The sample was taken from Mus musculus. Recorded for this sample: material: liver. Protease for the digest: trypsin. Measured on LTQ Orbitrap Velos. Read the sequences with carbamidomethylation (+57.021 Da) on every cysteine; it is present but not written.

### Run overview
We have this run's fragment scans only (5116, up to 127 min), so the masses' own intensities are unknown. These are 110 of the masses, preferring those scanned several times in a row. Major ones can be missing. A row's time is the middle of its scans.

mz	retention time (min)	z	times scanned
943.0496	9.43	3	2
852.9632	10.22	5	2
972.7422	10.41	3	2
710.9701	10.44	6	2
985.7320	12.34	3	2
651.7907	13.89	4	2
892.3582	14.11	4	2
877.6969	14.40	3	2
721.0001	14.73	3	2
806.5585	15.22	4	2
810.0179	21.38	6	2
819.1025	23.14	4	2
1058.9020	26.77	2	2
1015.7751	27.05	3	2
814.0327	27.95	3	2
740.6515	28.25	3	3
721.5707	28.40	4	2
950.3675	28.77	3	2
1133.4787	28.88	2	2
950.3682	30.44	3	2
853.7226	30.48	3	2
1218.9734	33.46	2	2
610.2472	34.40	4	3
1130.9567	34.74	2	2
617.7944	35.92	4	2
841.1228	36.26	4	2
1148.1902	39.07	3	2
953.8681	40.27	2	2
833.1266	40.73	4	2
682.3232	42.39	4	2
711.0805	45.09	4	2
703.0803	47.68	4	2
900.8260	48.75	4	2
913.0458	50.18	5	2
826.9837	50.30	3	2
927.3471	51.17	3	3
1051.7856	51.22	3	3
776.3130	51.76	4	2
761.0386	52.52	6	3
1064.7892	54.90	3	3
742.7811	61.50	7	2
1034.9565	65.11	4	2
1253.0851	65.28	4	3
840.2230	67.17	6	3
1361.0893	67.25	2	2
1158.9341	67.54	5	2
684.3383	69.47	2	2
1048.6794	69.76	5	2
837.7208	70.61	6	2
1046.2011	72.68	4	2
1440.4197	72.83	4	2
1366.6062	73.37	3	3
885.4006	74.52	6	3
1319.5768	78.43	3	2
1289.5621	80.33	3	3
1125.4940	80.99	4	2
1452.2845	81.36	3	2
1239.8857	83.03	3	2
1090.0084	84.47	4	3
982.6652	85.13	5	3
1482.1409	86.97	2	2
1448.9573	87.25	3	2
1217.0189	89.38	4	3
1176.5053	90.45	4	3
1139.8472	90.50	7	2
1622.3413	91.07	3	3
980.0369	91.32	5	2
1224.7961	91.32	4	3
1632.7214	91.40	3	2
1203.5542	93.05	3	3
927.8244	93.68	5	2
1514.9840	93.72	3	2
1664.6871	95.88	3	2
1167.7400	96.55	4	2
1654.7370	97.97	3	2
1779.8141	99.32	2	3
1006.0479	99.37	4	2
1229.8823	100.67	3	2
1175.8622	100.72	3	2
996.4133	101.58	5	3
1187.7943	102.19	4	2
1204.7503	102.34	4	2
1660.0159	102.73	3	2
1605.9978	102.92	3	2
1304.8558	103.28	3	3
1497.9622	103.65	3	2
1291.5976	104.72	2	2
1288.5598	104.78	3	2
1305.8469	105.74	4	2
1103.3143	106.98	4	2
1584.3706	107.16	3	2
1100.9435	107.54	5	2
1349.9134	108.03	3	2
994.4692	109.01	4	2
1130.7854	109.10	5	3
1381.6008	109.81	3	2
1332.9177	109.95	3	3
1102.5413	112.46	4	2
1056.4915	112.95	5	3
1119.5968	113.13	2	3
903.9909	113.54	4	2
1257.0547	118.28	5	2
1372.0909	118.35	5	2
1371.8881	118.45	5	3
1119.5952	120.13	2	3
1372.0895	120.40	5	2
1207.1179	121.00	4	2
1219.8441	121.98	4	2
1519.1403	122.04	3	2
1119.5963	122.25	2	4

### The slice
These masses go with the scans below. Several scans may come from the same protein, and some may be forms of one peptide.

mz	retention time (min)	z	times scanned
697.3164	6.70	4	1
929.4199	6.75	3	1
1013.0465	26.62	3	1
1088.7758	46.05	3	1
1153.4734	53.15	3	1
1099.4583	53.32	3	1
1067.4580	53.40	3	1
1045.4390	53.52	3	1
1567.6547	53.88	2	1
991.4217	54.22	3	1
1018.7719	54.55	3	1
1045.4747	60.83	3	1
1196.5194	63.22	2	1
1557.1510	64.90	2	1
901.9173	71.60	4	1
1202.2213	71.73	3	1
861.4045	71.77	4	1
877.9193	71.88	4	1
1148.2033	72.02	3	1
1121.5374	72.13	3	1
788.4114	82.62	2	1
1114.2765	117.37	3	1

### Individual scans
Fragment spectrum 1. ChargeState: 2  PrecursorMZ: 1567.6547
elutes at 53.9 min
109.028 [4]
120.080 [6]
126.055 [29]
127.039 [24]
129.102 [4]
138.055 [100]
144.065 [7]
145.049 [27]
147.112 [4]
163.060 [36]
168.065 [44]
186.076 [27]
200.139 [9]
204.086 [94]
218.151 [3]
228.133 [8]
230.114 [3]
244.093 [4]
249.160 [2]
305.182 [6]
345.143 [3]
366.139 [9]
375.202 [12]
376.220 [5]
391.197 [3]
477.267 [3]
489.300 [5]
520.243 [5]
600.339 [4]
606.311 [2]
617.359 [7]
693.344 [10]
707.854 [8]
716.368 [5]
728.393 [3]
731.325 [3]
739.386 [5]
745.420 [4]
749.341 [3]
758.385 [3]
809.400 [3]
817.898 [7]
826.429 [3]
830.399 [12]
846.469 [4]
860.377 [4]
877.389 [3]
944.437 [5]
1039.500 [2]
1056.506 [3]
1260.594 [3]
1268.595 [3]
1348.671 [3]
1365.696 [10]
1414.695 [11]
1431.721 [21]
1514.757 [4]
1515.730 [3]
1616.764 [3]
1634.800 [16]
Annotation: 120.080 (immonium F); 129.102 (y1-H2O); 138.055 (HexNAc fragment oxonium); 144.065 (HexNAc fragment oxonium); 147.112 (y1); 168.065 (HexNAc-2H2O oxonium); 186.076 (HexNAc-H2O oxonium); 200.139 (a2); 204.086 (HexNAc oxonium); 218.151 (y2); 228.133 (b2); 230.114 (internal ASA); 305.182 (y3); 366.139 (HexHexNAc oxonium); 375.202 (b3); 376.220 (y4); 477.267 (y5); 520.243 (b9-NH3 2+); 606.311 (y6); 693.344 (y7); 716.368 (Y0 2+); 739.386 (b6); 809.400 (b7-NH3); 817.898 (Y1 2+); 826.429 (b7); 830.399 (y8); 944.437 (y9); 1039.500 (b9-NH3); 1056.506 (b9); 1268.595 (b12-NH3); 1431.721 (Y0); 1634.800 (Y1)
Potential peptides:
1. NLFLN(+1702.58)HSETASAK	0.90
Source protein: Haptoglobin (Hp, Q61646)

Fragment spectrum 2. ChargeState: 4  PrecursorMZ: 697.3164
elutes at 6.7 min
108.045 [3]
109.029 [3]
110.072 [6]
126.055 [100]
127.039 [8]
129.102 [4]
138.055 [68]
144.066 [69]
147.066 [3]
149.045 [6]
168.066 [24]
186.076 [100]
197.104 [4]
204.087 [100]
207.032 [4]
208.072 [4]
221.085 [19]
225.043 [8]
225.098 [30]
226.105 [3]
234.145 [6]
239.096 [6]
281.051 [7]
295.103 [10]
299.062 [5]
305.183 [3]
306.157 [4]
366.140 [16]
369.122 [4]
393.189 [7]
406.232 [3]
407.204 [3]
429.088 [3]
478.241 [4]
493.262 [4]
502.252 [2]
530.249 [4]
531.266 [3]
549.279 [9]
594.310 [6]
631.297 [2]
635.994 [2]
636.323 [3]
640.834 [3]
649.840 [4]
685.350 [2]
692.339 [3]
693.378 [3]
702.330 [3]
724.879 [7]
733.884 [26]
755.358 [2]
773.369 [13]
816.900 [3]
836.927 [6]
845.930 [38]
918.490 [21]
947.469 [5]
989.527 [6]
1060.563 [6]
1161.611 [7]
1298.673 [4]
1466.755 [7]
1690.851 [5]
Annotation: 110.072 (immonium H); 129.102 (y1-H2O); 138.055 (HexNAc fragment oxonium); 144.066 (HexNAc fragment oxonium); 168.066 (HexNAc-2H2O oxonium); 186.076 (HexNAc-H2O oxonium); 197.104 (a2); 204.087 (HexNAc oxonium); 225.098 (b2); 234.145 (y2); 305.183 (y3); 306.157 (internal HPA); 366.140 (HexHexNAc oxonium); 393.189 (b4); 406.232 (y4); 407.204 (internal PAHT); 478.241 (internal PAHTA); 493.262 (y5); 502.252 (a5); 530.249 (b5); 549.279 (b11 2+); 594.310 (y6); 631.297 (b6); 640.834 (y13-H2O 2+); 649.840 (y13 2+); 693.378 (y7); 702.330 (b7); 724.879 (y15-H2O 2+); 733.884 (y15 2+); 755.358 (b8-H2O); 773.369 (b8); 845.930 (Y0 2+); 918.490 (y9); 947.469 (Y1 2+); 989.527 (y10); 1060.563 (y11); 1161.611 (y12); 1298.673 (y13); 1466.755 (y15); 1690.851 (Y0)
Potential peptides:
1. SHPAHTAAPQVTSTASK + O-linked sugar of composition HexNAc3Hex3 (+1095.397 Da) (site open)	0.90
Source protein: Tyrosine-protein kinase Mer (Mertk, Q60805)

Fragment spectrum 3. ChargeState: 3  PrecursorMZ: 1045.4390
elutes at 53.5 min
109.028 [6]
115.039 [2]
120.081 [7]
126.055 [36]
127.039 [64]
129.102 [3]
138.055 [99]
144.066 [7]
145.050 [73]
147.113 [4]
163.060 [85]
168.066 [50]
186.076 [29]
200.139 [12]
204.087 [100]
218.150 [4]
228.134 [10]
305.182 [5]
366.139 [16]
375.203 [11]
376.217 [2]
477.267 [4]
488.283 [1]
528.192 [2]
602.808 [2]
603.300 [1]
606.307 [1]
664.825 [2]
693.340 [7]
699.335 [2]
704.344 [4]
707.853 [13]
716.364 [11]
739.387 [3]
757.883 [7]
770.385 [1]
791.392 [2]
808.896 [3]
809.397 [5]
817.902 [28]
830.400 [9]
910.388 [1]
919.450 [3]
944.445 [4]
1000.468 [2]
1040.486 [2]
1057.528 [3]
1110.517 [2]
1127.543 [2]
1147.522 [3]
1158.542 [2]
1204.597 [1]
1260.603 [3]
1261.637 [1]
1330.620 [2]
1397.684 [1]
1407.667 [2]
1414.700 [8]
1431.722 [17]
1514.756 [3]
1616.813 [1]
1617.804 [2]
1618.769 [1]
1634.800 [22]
Annotation: 120.081 (immonium F); 129.102 (y1-H2O); 138.055 (HexNAc fragment oxonium); 144.066 (HexNAc fragment oxonium); 147.113 (y1); 168.066 (HexNAc-2H2O oxonium); 186.076 (HexNAc-H2O oxonium); 200.139 (a2); 204.087 (HexNAc oxonium); 218.150 (y2); 228.134 (b2); 305.182 (y3); 366.139 (HexHexNAc oxonium); 375.203 (b3); 376.217 (y4); 477.267 (y5); 488.283 (b4); 528.192 (Hex2HexNAc oxonium); 602.808 (y11 2+); 606.307 (y6); 693.340 (y7); 716.364 (Y0 2+); 739.387 (b6); 809.397 (b7-NH3); 817.902 (Y1 2+); 830.400 (y8); 919.450 (Y2 2+); 944.445 (y9); 1000.468 (Y3 2+); 1057.528 (y10); 1110.517 (b10-NH3); 1127.543 (b10); 1204.597 (y11); 1431.722 (Y0); 1634.800 (Y1)
Potential peptides:
1. NLFLN(+1702.58)HSETASAK	0.90
Source protein: Haptoglobin (Hp, Q61646)

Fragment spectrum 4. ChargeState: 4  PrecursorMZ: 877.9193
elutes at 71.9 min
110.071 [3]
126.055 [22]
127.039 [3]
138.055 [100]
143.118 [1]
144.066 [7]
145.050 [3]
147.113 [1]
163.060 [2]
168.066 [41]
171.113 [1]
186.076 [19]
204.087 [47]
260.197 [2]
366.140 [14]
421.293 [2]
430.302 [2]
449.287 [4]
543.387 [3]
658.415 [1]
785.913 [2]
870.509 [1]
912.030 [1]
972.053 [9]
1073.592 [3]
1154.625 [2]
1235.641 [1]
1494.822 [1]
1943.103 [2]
Annotation: 110.071 (immonium H); 138.055 (HexNAc fragment oxonium); 143.118 (internal IG-CO); 144.066 (HexNAc fragment oxonium); 147.113 (y1); 168.066 (HexNAc-2H2O oxonium); 171.113 (internal IG); 186.076 (HexNAc-H2O oxonium); 204.087 (HexNAc oxonium); 260.197 (y2); 366.140 (HexHexNAc oxonium); 421.293 (a4); 430.302 (y4); 449.287 (b4); 543.387 (y5); 658.415 (y6); 870.509 (Y0 2+); 972.053 (Y1 2+); 1073.592 (Y2 2+); 1154.625 (Y3 2+); 1235.641 (Y4 2+); 1943.103 (Y1)
Potential peptides:
1. VVLHPNHSVVDIGLIK with an N-glycan of about 1769 Da, composition not settled	0.90
Source protein: Haptoglobin (Hp, Q61646)

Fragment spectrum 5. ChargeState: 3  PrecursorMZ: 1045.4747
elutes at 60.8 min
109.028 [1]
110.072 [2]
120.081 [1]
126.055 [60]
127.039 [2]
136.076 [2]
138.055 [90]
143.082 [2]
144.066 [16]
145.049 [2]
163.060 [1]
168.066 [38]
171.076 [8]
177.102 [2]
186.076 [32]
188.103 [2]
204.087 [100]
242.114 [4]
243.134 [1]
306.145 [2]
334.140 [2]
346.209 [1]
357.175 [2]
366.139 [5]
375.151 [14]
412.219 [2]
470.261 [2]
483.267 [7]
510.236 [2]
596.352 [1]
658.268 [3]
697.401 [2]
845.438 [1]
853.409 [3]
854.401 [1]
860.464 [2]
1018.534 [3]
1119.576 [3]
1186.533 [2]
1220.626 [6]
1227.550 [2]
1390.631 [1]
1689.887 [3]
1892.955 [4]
Annotation: 110.072 (immonium H); 136.076 (immonium Y); 138.055 (HexNAc fragment oxonium); 144.066 (HexNAc fragment oxonium); 168.066 (HexNAc-2H2O oxonium); 186.076 (HexNAc-H2O oxonium); 204.087 (HexNAc oxonium); 243.134 (b2); 346.209 (y3); 357.175 (b3); 366.139 (HexHexNAc oxonium); 470.261 (b4); 483.267 (y4); 596.352 (y5); 697.401 (y6); 845.438 (Y0 2+); 860.464 (y7); 1018.534 (y9); 1119.576 (y10); 1220.626 (y11); 1689.887 (Y0); 1892.955 (Y1)
Potential peptides:
1. LENITTGTYTIHAQK, glycosylated (about 1445 Da of glycan, composition uncertain)	0.90
Source protein: BOS complex subunit NOMO1 (Nomo1, Q6GQT9)

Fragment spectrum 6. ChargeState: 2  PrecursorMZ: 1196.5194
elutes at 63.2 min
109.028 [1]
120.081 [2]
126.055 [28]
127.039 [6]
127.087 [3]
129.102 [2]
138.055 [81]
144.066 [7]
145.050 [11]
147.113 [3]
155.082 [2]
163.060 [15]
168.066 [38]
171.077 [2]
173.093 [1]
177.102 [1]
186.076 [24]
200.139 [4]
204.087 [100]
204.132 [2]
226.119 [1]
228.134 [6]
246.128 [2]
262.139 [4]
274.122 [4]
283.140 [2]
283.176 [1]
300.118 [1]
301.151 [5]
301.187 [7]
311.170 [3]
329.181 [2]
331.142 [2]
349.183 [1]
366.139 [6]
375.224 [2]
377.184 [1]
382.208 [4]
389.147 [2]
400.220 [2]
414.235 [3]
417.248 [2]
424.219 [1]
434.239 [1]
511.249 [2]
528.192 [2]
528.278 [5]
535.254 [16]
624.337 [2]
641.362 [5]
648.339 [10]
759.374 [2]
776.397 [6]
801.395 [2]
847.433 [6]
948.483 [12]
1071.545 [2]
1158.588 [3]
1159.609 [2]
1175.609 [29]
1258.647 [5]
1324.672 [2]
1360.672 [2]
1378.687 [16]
Annotation: 129.102 (y1-H2O); 138.055 (HexNAc fragment oxonium); 144.066 (HexNAc fragment oxonium); 147.113 (y1); 155.082 (internal TA-H2O); 168.066 (HexNAc-2H2O oxonium); 173.093 (internal TA); 186.076 (HexNAc-H2O oxonium); 200.139 (a2); 204.087 (HexNAc oxonium); 228.134 (b2); 246.128 (internal IC-CO); 262.139 (y2); 274.122 (internal IC); 283.140 (internal TAQ-H2O); 301.151 (internal TAQ); 301.187 (a3); 311.170 (b3-H2O); 329.181 (b3); 366.139 (HexHexNAc oxonium); 375.224 (y3); 382.208 (b4-H2O); 389.147 (internal CID); 400.220 (b4); 414.235 (internal ITAQ); 424.219 (y7 2+); 511.249 (b5-NH3); 528.192 (Hex2HexNAc oxonium); 528.278 (b5); 535.254 (y4); 624.337 (b6-NH3); 641.362 (b6); 648.339 (y5); 759.374 (y6-NH3); 776.397 (y6); 801.395 (b7); 847.433 (y7); 948.483 (y8); 1175.609 (Y0); 1378.687 (Y1)
Potential peptides:
1. N(+1216.42)ITAQICIDK	0.90
Source protein: Collagen alpha-1(VI) chain (Col6a1, Q04857)

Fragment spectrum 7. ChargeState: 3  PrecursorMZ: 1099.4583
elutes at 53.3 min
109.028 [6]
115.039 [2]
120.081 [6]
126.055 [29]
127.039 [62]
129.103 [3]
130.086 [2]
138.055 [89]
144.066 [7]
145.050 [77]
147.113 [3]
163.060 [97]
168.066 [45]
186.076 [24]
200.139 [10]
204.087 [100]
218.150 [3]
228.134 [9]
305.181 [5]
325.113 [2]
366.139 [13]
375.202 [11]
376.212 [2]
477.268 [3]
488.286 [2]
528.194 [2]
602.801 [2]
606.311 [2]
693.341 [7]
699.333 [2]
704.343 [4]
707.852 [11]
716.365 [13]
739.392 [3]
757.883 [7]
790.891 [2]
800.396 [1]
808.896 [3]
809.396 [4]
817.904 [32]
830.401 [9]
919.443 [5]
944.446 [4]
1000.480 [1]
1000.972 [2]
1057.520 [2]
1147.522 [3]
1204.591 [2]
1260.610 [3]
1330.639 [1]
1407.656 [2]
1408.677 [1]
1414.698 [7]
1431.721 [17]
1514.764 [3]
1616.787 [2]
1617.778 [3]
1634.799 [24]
Annotation: 120.081 (immonium F); 129.103 (y1-H2O); 130.086 (y1-NH3); 138.055 (HexNAc fragment oxonium); 144.066 (HexNAc fragment oxonium); 147.113 (y1); 168.066 (HexNAc-2H2O oxonium); 186.076 (HexNAc-H2O oxonium); 200.139 (a2); 204.087 (HexNAc oxonium); 218.150 (y2); 228.134 (b2); 305.181 (y3); 366.139 (HexHexNAc oxonium); 375.202 (b3); 477.268 (y5); 488.286 (b4); 528.194 (Hex2HexNAc oxonium); 602.801 (y11 2+); 606.311 (y6); 693.341 (y7); 716.365 (Y0 2+); 739.392 (b6); 809.396 (b7-NH3); 817.904 (Y1 2+); 830.401 (y8); 919.443 (Y2 2+); 944.446 (y9); 1000.480 (Y3 2+); 1057.520 (y10); 1204.591 (y11); 1431.721 (Y0); 1634.799 (Y1)
Potential peptides:
1. NLFLN(+1864.63)HSETASAK	0.90
Source protein: Haptoglobin (Hp, Q61646)

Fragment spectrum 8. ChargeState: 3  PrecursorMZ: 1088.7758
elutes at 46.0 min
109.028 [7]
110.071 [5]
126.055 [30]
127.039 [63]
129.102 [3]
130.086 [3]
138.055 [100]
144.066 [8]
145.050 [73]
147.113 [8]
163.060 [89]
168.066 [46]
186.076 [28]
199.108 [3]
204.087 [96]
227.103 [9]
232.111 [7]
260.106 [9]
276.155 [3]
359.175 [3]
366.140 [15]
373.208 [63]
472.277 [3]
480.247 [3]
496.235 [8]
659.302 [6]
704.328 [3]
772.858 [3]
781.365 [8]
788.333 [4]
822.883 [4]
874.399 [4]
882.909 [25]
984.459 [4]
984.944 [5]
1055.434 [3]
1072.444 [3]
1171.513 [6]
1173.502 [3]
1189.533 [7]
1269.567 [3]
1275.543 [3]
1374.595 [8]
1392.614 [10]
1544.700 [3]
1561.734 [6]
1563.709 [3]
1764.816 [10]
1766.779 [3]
Annotation: 110.071 (immonium H); 129.102 (y1-H2O); 130.086 (y1-NH3); 138.055 (HexNAc fragment oxonium); 144.066 (HexNAc fragment oxonium); 147.113 (y1); 168.066 (HexNAc-2H2O oxonium); 186.076 (HexNAc-H2O oxonium); 199.108 (internal PE-CO); 204.087 (HexNAc oxonium); 227.103 (internal PE); 232.111 (a2); 260.106 (b2); 276.155 (y2); 359.175 (b3); 366.140 (HexHexNAc oxonium); 373.208 (y3); 472.277 (y4); 496.235 (b4); 659.302 (b5); 781.365 (Y0 2+); 788.333 (b6); 882.909 (Y1 2+); 1072.444 (b9-H2O); 1171.513 (b10-H2O); 1189.533 (b10); 1269.567 (b11-NH3); 1561.734 (Y0); 1764.816 (Y1)
Potential peptides:
1. CVVHYEN(+1702.58)STVPEK	0.90
Source protein: Haptoglobin (Hp, Q61646)

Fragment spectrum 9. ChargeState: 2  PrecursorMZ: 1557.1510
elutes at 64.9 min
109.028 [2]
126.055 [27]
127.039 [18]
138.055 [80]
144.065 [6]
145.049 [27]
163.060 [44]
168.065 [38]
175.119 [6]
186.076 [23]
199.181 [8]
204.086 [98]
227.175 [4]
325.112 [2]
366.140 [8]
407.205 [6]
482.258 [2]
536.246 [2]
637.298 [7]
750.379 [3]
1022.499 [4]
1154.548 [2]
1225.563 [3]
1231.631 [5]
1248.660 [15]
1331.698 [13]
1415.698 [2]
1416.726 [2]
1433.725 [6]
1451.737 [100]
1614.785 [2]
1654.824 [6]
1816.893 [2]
Annotation: 138.055 (HexNAc fragment oxonium); 144.065 (HexNAc fragment oxonium); 168.065 (HexNAc-2H2O oxonium); 175.119 (y1); 186.076 (HexNAc-H2O oxonium); 199.181 (a2); 204.086 (HexNAc oxonium); 227.175 (b2); 366.140 (HexHexNAc oxonium); 407.205 (y3); 482.258 (b5-NH3); 536.246 (y4); 637.298 (y5); 750.379 (y6); 1022.499 (y9); 1248.660 (Y0); 1451.737 (Y1); 1654.824 (Y2); 1816.893 (Y3)
Potential peptides:
1. LIASN(+1864.63)ITETMR	0.90
Source protein: NPC intracellular cholesterol transporter 1 (Npc1, O35604)

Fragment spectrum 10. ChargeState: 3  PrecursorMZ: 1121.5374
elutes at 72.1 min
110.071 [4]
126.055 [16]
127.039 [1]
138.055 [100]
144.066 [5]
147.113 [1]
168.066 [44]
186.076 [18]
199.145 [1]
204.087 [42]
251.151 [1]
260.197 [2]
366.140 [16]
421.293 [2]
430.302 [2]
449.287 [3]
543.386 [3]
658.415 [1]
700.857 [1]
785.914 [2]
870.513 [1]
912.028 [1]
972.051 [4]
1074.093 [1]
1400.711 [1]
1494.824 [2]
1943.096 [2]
Annotation: 110.071 (immonium H); 138.055 (HexNAc fragment oxonium); 144.066 (HexNAc fragment oxonium); 147.113 (y1); 168.066 (HexNAc-2H2O oxonium); 186.076 (HexNAc-H2O oxonium); 199.145 (b2); 204.087 (HexNAc oxonium); 251.151 (internal LH); 260.197 (y2); 366.140 (HexHexNAc oxonium); 421.293 (a4); 430.302 (y4); 449.287 (b4); 543.386 (y5); 658.415 (y6); 870.513 (Y0 2+); 972.051 (Y1 2+); 1943.096 (Y1)
Potential peptides:
1. VVLHPN(+1622.58)HSVVDIGLIK	0.90
Source protein: Haptoglobin (Hp, Q61646)

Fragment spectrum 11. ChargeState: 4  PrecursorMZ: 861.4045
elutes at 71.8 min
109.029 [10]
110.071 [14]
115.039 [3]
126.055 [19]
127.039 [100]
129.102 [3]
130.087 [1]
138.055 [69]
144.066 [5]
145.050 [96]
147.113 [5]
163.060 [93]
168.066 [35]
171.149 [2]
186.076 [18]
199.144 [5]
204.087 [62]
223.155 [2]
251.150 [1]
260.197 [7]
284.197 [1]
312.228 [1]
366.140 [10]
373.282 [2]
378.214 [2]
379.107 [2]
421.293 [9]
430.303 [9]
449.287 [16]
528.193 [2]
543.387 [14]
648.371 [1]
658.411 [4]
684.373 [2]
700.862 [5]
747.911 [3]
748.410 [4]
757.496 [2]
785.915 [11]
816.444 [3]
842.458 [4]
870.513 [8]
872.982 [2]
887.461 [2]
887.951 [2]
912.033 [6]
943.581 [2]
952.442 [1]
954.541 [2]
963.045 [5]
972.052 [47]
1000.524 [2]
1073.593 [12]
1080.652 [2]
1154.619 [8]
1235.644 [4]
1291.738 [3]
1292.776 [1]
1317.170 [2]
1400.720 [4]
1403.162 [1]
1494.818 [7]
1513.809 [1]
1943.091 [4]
Annotation: 110.071 (immonium H); 129.102 (y1-H2O); 130.087 (y1-NH3); 138.055 (HexNAc fragment oxonium); 144.066 (HexNAc fragment oxonium); 147.113 (y1); 168.066 (HexNAc-2H2O oxonium); 171.149 (a2); 186.076 (HexNAc-H2O oxonium); 199.144 (b2); 204.087 (HexNAc oxonium); 223.155 (internal LH-CO); 251.150 (internal LH); 260.197 (y2); 284.197 (internal IGL); 312.228 (b3); 366.140 (HexHexNAc oxonium); 373.282 (y3); 421.293 (a4); 430.303 (y4); 449.287 (b4); 528.193 (Hex2HexNAc oxonium); 543.387 (y5); 648.371 (Y1 3+); 658.411 (y6); 684.373 (b13 2+); 870.513 (Y0 2+); 943.581 (y9); 972.052 (Y1 2+); 1073.593 (Y2 2+); 1080.652 (y10); 1154.619 (Y3 2+); 1235.644 (Y4 2+); 1291.738 (y12); 1943.091 (Y1)
Potential peptides:
1. VVLHPN(+1702.58)HSVVDIGLIK	0.90
Source protein: Haptoglobin (Hp, Q61646)

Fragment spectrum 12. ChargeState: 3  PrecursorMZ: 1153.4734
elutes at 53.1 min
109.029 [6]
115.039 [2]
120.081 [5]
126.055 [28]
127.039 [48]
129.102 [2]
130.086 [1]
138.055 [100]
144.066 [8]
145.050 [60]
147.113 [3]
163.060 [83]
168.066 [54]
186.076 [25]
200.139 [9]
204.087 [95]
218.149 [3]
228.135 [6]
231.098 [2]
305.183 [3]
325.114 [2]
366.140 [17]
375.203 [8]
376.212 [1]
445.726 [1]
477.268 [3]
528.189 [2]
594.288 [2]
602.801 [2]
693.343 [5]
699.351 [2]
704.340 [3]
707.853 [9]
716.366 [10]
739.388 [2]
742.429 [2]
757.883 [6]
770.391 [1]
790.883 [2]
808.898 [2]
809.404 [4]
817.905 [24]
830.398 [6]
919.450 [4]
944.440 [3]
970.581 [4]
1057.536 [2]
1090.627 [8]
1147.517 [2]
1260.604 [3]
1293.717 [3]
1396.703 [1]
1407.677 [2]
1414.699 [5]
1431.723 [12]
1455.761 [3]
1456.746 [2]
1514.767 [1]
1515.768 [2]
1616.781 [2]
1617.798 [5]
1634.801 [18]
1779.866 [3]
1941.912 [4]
Annotation: 120.081 (immonium F); 129.102 (y1-H2O); 130.086 (y1-NH3); 138.055 (HexNAc fragment oxonium); 144.066 (HexNAc fragment oxonium); 147.113 (y1); 168.066 (HexNAc-2H2O oxonium); 186.076 (HexNAc-H2O oxonium); 200.139 (a2); 204.087 (HexNAc oxonium); 218.149 (y2); 228.135 (b2); 231.098 (internal ET); 305.183 (y3); 366.140 (HexHexNAc oxonium); 375.203 (b3); 477.268 (y5); 528.189 (Hex2HexNAc oxonium); 594.288 (y11-NH3 2+); 602.801 (y11 2+); 693.343 (y7); 716.366 (Y0 2+); 739.388 (b6); 809.404 (b7-NH3); 817.905 (Y1 2+); 830.398 (y8); 919.450 (Y2 2+); 944.440 (y9); 1057.536 (y10); 1431.723 (Y0); 1634.801 (Y1)
Potential peptides:
1. NLFLNHSETASAK carrying about 2027 Da of N-glycan of unsettled composition	0.90
Source protein: Haptoglobin (Hp, Q61646)

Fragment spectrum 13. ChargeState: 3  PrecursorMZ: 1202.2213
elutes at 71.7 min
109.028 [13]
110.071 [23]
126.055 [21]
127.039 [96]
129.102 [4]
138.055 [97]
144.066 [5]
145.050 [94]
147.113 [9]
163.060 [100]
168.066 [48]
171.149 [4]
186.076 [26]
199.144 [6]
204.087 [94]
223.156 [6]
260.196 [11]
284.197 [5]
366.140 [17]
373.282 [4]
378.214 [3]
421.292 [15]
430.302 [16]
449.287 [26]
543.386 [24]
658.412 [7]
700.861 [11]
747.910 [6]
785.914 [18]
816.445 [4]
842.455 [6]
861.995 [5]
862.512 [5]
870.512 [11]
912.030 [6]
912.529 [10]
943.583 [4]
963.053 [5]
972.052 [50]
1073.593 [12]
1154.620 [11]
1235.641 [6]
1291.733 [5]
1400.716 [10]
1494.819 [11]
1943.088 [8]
Annotation: 110.071 (immonium H); 129.102 (y1-H2O); 138.055 (HexNAc fragment oxonium); 144.066 (HexNAc fragment oxonium); 147.113 (y1); 168.066 (HexNAc-2H2O oxonium); 171.149 (a2); 186.076 (HexNAc-H2O oxonium); 199.144 (b2); 204.087 (HexNAc oxonium); 260.196 (y2); 284.197 (internal IGL); 366.140 (HexHexNAc oxonium); 373.282 (y3); 421.292 (a4); 430.302 (y4); 449.287 (b4); 543.386 (y5); 658.412 (y6); 870.512 (Y0 2+); 943.583 (y9); 972.052 (Y1 2+); 1073.593 (Y2 2+); 1154.620 (Y3 2+); 1235.641 (Y4 2+); 1291.733 (y12); 1943.088 (Y1)
Potential peptides:
1. VVLHPN(+1864.63)HSVVDIGLIK	0.90
Source protein: Haptoglobin (Hp, Q61646)

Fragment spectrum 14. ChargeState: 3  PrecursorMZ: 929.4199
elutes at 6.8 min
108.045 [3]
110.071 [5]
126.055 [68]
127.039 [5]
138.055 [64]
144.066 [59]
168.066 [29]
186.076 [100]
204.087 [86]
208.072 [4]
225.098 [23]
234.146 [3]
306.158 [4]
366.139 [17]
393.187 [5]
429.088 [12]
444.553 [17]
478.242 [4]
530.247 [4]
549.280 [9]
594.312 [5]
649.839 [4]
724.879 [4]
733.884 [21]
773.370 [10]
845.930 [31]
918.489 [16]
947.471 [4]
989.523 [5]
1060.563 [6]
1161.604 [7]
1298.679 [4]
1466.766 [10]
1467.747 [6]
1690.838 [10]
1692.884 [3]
Annotation: 110.071 (immonium H); 138.055 (HexNAc fragment oxonium); 144.066 (HexNAc fragment oxonium); 168.066 (HexNAc-2H2O oxonium); 186.076 (HexNAc-H2O oxonium); 204.087 (HexNAc oxonium); 225.098 (b2); 234.146 (y2); 306.158 (internal HPA); 366.139 (HexHexNAc oxonium); 393.187 (b4); 478.242 (internal PAHTA); 530.247 (b5); 549.280 (b11 2+); 594.312 (y6); 649.839 (y13 2+); 724.879 (y15-H2O 2+); 733.884 (y15 2+); 773.370 (b8); 845.930 (Y0 2+); 918.489 (y9); 947.471 (Y1 2+); 989.523 (y10); 1060.563 (y11); 1161.604 (y12); 1298.679 (y13); 1466.766 (y15); 1690.838 (Y0)
Potential peptides:
1. SHPAHTAAPQVTSTASK with O-linked sugar of composition HexNAc3Hex3 (+1095.397 Da); the site is not settled	0.90
Source protein: Tyrosine-protein kinase Mer (Mertk, Q60805)

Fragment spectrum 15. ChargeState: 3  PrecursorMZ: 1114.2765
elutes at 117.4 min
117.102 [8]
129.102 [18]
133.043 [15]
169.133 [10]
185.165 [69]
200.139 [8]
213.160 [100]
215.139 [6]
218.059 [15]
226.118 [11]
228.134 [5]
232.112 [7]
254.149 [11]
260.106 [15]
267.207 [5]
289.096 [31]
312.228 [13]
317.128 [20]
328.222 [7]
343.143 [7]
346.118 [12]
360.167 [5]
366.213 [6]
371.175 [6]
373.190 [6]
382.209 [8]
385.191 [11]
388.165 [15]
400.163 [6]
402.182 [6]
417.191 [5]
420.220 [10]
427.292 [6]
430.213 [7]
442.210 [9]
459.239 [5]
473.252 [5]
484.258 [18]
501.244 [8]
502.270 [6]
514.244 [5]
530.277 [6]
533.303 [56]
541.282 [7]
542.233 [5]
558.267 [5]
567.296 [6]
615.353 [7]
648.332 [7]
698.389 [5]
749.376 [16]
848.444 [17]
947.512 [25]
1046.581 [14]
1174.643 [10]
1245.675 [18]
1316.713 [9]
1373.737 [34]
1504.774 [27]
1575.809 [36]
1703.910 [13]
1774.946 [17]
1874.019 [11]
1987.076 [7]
Annotation: 133.043 (immonium C(cam)); 185.165 (a2); 200.139 (internal AK); 213.160 (b2); 215.139 (internal TL); 218.059 (internal CG); 226.118 (internal AGP); 228.134 (internal QV); 232.112 (internal VC-CO); 254.149 (internal GPV); 260.106 (internal VC); 289.096 (internal CGA); 312.228 (b3); 317.128 (internal VCG); 328.222 (internal TLL); 346.118 (internal CGAG); 373.190 (internal LVC); 385.191 (internal PVGM); 388.165 (internal VCGA); 420.220 (y4); 427.292 (internal VTLL); 430.213 (internal LVCG); 484.258 (internal PVGMV); 533.303 (y5); 648.332 (y6); 749.376 (y7); 848.444 (y8); 947.512 (y9); 1046.581 (y10); 1174.643 (y11); 1245.675 (y12); 1316.713 (y13); 1373.737 (y14); 1504.774 (y15); 1575.809 (y16); 1703.910 (y17); 1774.946 (y18); 1874.019 (y19); 1987.076 (y20)
Potential peptides:
1. VLVCGAGPVGMVTLLVAKAMGAAQVVVTDLSASR	0.99
Source protein: Sorbitol dehydrogenase (Sord, Q64442)

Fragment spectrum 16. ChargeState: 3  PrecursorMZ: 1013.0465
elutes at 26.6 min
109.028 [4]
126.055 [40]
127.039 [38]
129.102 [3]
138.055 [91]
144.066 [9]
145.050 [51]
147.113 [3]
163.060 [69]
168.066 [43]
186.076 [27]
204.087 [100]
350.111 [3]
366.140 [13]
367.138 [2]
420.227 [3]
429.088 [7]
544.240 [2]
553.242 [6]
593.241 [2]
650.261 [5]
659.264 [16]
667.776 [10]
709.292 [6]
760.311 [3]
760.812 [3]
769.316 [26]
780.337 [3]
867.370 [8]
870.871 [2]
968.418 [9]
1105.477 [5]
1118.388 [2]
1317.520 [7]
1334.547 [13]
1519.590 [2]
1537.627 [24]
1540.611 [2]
Annotation: 129.102 (y1-H2O); 138.055 (HexNAc fragment oxonium); 144.066 (HexNAc fragment oxonium); 147.113 (y1); 168.066 (HexNAc-2H2O oxonium); 186.076 (HexNAc-H2O oxonium); 204.087 (HexNAc oxonium); 350.111 (b3-NH3); 366.140 (HexHexNAc oxonium); 367.138 (b3); 420.227 (y3); 544.240 (y9-H2O 2+); 553.242 (y9 2+); 667.776 (Y0 2+); 769.316 (Y1 2+); 780.337 (y6); 867.370 (y7); 968.418 (y8); 1105.477 (y9); 1334.547 (Y0); 1537.627 (Y1)
Potential peptides:
1. DN(+1702.58)HTSCAECLK	0.90
Source protein: Integrin beta-2 (Itgb2, P11835)

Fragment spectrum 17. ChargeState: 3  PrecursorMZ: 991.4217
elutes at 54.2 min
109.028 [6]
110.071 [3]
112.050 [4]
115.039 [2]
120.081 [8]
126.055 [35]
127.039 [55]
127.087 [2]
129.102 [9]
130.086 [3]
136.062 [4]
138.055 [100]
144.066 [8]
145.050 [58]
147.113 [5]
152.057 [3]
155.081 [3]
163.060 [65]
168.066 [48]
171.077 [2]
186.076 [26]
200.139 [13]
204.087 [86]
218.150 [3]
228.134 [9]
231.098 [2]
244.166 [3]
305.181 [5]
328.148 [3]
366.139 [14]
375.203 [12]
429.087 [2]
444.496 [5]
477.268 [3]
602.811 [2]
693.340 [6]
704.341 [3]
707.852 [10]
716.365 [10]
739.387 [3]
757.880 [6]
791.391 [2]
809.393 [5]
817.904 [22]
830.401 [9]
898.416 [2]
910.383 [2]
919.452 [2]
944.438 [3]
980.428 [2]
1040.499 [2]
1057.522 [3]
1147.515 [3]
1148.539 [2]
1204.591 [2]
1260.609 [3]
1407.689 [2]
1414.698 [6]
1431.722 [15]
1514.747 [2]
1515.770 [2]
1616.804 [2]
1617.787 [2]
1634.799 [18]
Annotation: 110.071 (immonium H); 120.081 (immonium F); 129.102 (y1-H2O); 130.086 (y1-NH3); 138.055 (HexNAc fragment oxonium); 144.066 (HexNAc fragment oxonium); 147.113 (y1); 168.066 (HexNAc-2H2O oxonium); 186.076 (HexNAc-H2O oxonium); 200.139 (a2); 204.087 (HexNAc oxonium); 218.150 (y2); 228.134 (b2); 231.098 (internal ET); 305.181 (y3); 366.139 (HexHexNAc oxonium); 375.203 (b3); 477.268 (y5); 602.811 (y11 2+); 693.340 (y7); 716.365 (Y0 2+); 739.387 (b6); 809.393 (b7-NH3); 817.904 (Y1 2+); 830.401 (y8); 919.452 (Y2 2+); 944.438 (y9); 1040.499 (y10-NH3); 1057.522 (y10); 1204.591 (y11); 1431.722 (Y0); 1634.799 (Y1)
Potential peptides:
1. NLFLN(+1540.53)HSETASAK	0.90
Source protein: Haptoglobin (Hp, Q61646)

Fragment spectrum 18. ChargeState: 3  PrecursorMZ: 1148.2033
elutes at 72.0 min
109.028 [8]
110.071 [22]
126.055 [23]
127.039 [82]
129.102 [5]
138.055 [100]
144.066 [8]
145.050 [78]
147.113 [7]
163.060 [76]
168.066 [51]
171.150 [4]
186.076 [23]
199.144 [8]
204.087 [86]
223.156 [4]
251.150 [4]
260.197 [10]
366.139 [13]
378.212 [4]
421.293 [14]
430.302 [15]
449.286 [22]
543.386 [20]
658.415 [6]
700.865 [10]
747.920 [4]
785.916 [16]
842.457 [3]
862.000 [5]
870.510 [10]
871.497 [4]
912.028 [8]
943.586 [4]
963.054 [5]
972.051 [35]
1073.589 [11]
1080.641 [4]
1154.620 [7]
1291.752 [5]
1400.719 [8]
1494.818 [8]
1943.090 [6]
Annotation: 110.071 (immonium H); 129.102 (y1-H2O); 138.055 (HexNAc fragment oxonium); 144.066 (HexNAc fragment oxonium); 147.113 (y1); 168.066 (HexNAc-2H2O oxonium); 171.150 (a2); 186.076 (HexNAc-H2O oxonium); 199.144 (b2); 204.087 (HexNAc oxonium); 223.156 (internal LH-CO); 251.150 (internal LH); 260.197 (y2); 366.139 (HexHexNAc oxonium); 421.293 (a4); 430.302 (y4); 449.286 (b4); 543.386 (y5); 658.415 (y6); 870.510 (Y0 2+); 943.586 (y9); 972.051 (Y1 2+); 1073.589 (Y2 2+); 1080.641 (y10); 1154.620 (Y3 2+); 1943.090 (Y1)
Potential peptides:
1. VVLHPN(+1702.58)HSVVDIGLIK	0.90
Source protein: Haptoglobin (Hp, Q61646)

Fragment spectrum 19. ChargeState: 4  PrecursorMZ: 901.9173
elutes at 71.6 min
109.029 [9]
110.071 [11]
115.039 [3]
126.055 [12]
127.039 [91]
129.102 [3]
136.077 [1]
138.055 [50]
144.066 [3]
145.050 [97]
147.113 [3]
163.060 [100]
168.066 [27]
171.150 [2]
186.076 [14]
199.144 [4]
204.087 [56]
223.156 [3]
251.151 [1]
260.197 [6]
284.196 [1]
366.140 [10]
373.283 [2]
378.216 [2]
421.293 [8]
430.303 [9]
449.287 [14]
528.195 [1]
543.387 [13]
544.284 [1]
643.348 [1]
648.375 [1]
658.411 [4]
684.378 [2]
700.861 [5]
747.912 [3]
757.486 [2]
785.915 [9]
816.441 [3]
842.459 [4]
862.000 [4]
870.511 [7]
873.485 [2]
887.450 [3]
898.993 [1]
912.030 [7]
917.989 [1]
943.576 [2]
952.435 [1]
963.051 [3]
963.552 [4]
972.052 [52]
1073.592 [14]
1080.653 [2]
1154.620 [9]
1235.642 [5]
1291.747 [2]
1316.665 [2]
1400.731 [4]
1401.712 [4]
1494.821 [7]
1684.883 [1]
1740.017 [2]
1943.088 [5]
Annotation: 110.071 (immonium H); 129.102 (y1-H2O); 138.055 (HexNAc fragment oxonium); 144.066 (HexNAc fragment oxonium); 147.113 (y1); 168.066 (HexNAc-2H2O oxonium); 171.150 (a2); 186.076 (HexNAc-H2O oxonium); 199.144 (b2); 204.087 (HexNAc oxonium); 223.156 (internal LH-CO); 251.151 (internal LH); 260.197 (y2); 284.196 (internal IGL); 366.140 (HexHexNAc oxonium); 373.283 (y3); 421.293 (a4); 430.303 (y4); 449.287 (b4); 528.195 (Hex2HexNAc oxonium); 543.387 (y5); 643.348 (b6-NH3); 648.375 (Y1 3+); 658.411 (y6); 684.378 (b13 2+); 757.486 (y7); 870.511 (Y0 2+); 943.576 (y9); 972.052 (Y1 2+); 1073.592 (Y2 2+); 1080.653 (y10); 1154.620 (Y3 2+); 1235.642 (Y4 2+); 1291.747 (y12); 1316.665 (Y5 2+); 1740.017 (Y0); 1943.088 (Y1)
Potential peptides:
1. VVLHPN(+1864.63)HSVVDIGLIK	0.90
Source protein: Haptoglobin (Hp, Q61646)

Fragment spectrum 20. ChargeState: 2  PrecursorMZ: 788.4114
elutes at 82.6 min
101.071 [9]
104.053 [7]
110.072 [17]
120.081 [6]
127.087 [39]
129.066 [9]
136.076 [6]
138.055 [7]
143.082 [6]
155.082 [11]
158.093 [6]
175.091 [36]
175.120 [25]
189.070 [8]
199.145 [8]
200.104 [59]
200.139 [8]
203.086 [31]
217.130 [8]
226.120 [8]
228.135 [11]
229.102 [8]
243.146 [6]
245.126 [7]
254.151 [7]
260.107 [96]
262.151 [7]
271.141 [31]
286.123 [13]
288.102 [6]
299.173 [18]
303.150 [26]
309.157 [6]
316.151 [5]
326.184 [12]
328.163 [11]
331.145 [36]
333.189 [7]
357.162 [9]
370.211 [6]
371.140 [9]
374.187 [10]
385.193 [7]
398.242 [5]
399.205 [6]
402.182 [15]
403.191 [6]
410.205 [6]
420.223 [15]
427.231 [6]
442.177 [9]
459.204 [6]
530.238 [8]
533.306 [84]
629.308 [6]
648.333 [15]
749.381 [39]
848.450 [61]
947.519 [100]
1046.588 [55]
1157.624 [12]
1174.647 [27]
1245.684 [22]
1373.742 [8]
Compared with scan 15, the neutral mass is about 1765.00 Da lighter. Recurring here: scan 15's y6, y7, y8, y9, y10, y11, y12 and y14.
Annotation: 101.071 (immonium Q); 104.053 (immonium M); 129.066 (internal GA); 143.082 (internal AA); 158.093 (y1-NH3); 175.091 (a2); 175.120 (y1); 189.070 (internal MG); 199.145 (internal VV); 200.104 (internal AQ); 200.139 (internal QV-CO); 203.086 (b2); 228.135 (internal QV); 245.126 (y2-NH3); 260.107 (b3); 262.151 (y2); 271.141 (internal AAQ); 299.173 (internal AQV); 303.150 (a4); 316.151 (internal VTD); 328.163 (internal GAAQ); 331.145 (b4); 333.189 (y3); 370.211 (internal AAQV); 374.187 (a5); 398.242 (internal AQVV); 402.182 (b5); 403.191 (y4-NH3); 420.223 (y4); 530.238 (b6); 533.306 (y5); 629.308 (b7); 648.333 (y6); 749.381 (y7); 848.450 (y8); 947.519 (y9); 1046.588 (y10); 1157.624 (y11-NH3); 1174.647 (y11); 1245.684 (y12); 1373.742 (y14)
Potential peptides:
1. AMGAAQVVVTDLSASR	0.99
Source protein: Sorbitol dehydrogenase (Sord, Q64442)

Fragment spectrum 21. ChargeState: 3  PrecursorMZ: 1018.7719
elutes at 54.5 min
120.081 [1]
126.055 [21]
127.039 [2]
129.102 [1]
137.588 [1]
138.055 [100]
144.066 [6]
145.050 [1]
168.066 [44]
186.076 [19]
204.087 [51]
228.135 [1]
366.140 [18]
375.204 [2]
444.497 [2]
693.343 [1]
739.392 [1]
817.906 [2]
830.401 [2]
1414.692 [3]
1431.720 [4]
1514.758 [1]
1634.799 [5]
Annotation: 120.081 (immonium F); 129.102 (y1-H2O); 138.055 (HexNAc fragment oxonium); 144.066 (HexNAc fragment oxonium); 168.066 (HexNAc-2H2O oxonium); 186.076 (HexNAc-H2O oxonium); 204.087 (HexNAc oxonium); 228.135 (b2); 366.140 (HexHexNAc oxonium); 375.204 (b3); 693.343 (y7); 739.392 (b6); 817.906 (Y1 2+); 830.401 (y8); 1431.720 (Y0); 1634.799 (Y1)
Potential peptides:
1. NLFLN(+1622.58)HSETASAK	0.90
Source protein: Haptoglobin (Hp, Q61646)

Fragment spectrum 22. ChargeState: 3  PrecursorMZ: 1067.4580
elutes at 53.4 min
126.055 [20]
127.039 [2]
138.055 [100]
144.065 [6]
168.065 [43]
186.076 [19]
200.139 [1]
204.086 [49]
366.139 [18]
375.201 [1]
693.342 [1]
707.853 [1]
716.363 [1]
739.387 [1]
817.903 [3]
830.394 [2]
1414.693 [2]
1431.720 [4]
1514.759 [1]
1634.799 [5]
Annotation: 138.055 (HexNAc fragment oxonium); 144.065 (HexNAc fragment oxonium); 168.065 (HexNAc-2H2O oxonium); 186.076 (HexNAc-H2O oxonium); 200.139 (a2); 204.086 (HexNAc oxonium); 366.139 (HexHexNAc oxonium); 375.201 (b3); 693.342 (y7); 716.363 (Y0 2+); 739.387 (b6); 817.903 (Y1 2+); 830.394 (y8); 1431.720 (Y0); 1634.799 (Y1)
Potential peptides:
1. NLFLNHSETASAK with an N-glycan of about 1769 Da, composition not settled	0.90
Source protein: Haptoglobin (Hp, Q61646)

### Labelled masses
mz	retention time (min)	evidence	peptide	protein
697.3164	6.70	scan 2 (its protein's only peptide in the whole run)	SHPAHTAAPQVTSTASK and O-linked sugar of composition HexNAc3Hex3 (+1095.397 Da), position not fixed by the fragments	Mertk (rests on one peptide)
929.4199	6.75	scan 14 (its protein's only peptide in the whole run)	SHPAHTAAPQVTSTASK + O-linked sugar of composition HexNAc3Hex3 (+1095.397 Da) (site open)	Mertk (rests on one peptide)
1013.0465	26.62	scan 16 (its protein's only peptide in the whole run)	DN(+1702.58)HTSCAECLK	Itgb2 (rests on one peptide)
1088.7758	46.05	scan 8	CVVHYEN(+1702.58)STVPEK	Hp
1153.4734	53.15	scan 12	NLFLNHSETASAK plus an N-glycan near 2027 Da; its composition is open	Hp
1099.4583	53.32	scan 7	NLFLN(+1864.63)HSETASAK	Hp
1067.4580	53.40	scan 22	NLFLNHSETASAK, glycosylated (about 1769 Da of glycan, composition uncertain)	Hp
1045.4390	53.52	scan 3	NLFLN(+1702.58)HSETASAK	Hp
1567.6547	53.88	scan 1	NLFLN(+1702.58)HSETASAK	Hp
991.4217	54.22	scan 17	NLFLN(+1540.53)HSETASAK	Hp
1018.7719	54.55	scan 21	NLFLN(+1622.58)HSETASAK	Hp
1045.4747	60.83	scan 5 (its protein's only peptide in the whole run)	LENITTGTYTIHAQK carrying about 1445 Da of N-glycan of unsettled composition	Nomo1 (rests on one peptide)
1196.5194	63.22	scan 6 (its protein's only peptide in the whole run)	N(+1216.42)ITAQICIDK	Col6a1 (rests on one peptide)
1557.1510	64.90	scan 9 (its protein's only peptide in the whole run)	LIASN(+1864.63)ITETMR	Npc1 (rests on one peptide)
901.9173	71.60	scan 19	VVLHPN(+1864.63)HSVVDIGLIK	Hp
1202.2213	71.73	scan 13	VVLHPN(+1864.63)HSVVDIGLIK	Hp
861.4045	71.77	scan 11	VVLHPN(+1702.58)HSVVDIGLIK	Hp
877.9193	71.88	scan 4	VVLHPNHSVVDIGLIK, glycosylated (about 1769 Da of glycan, composition uncertain)	Hp
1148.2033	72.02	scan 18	VVLHPN(+1702.58)HSVVDIGLIK	Hp
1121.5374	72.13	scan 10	VVLHPN(+1622.58)HSVVDIGLIK	Hp
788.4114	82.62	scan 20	AMGAAQVVVTDLSASR	Sord
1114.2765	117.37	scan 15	VLVCGAGPVGMVTLLVAKAMGAAQVVVTDLSASR	Sord

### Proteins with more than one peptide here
- Scans 1, 3, 4, 7, 8, 10, 11, 12, 13, 17, 18, 19, 21 and 22: 3 peptides of Haptoglobin (Hp, Q61646). These scans cover residues 144-156, 177-192 and 250-262 of its 347 residues.
- Scans 15 and 20: 2 peptides of Sorbitol dehydrogenase (Sord, Q64442). These scans cover residues 176-209 of its 357 residues.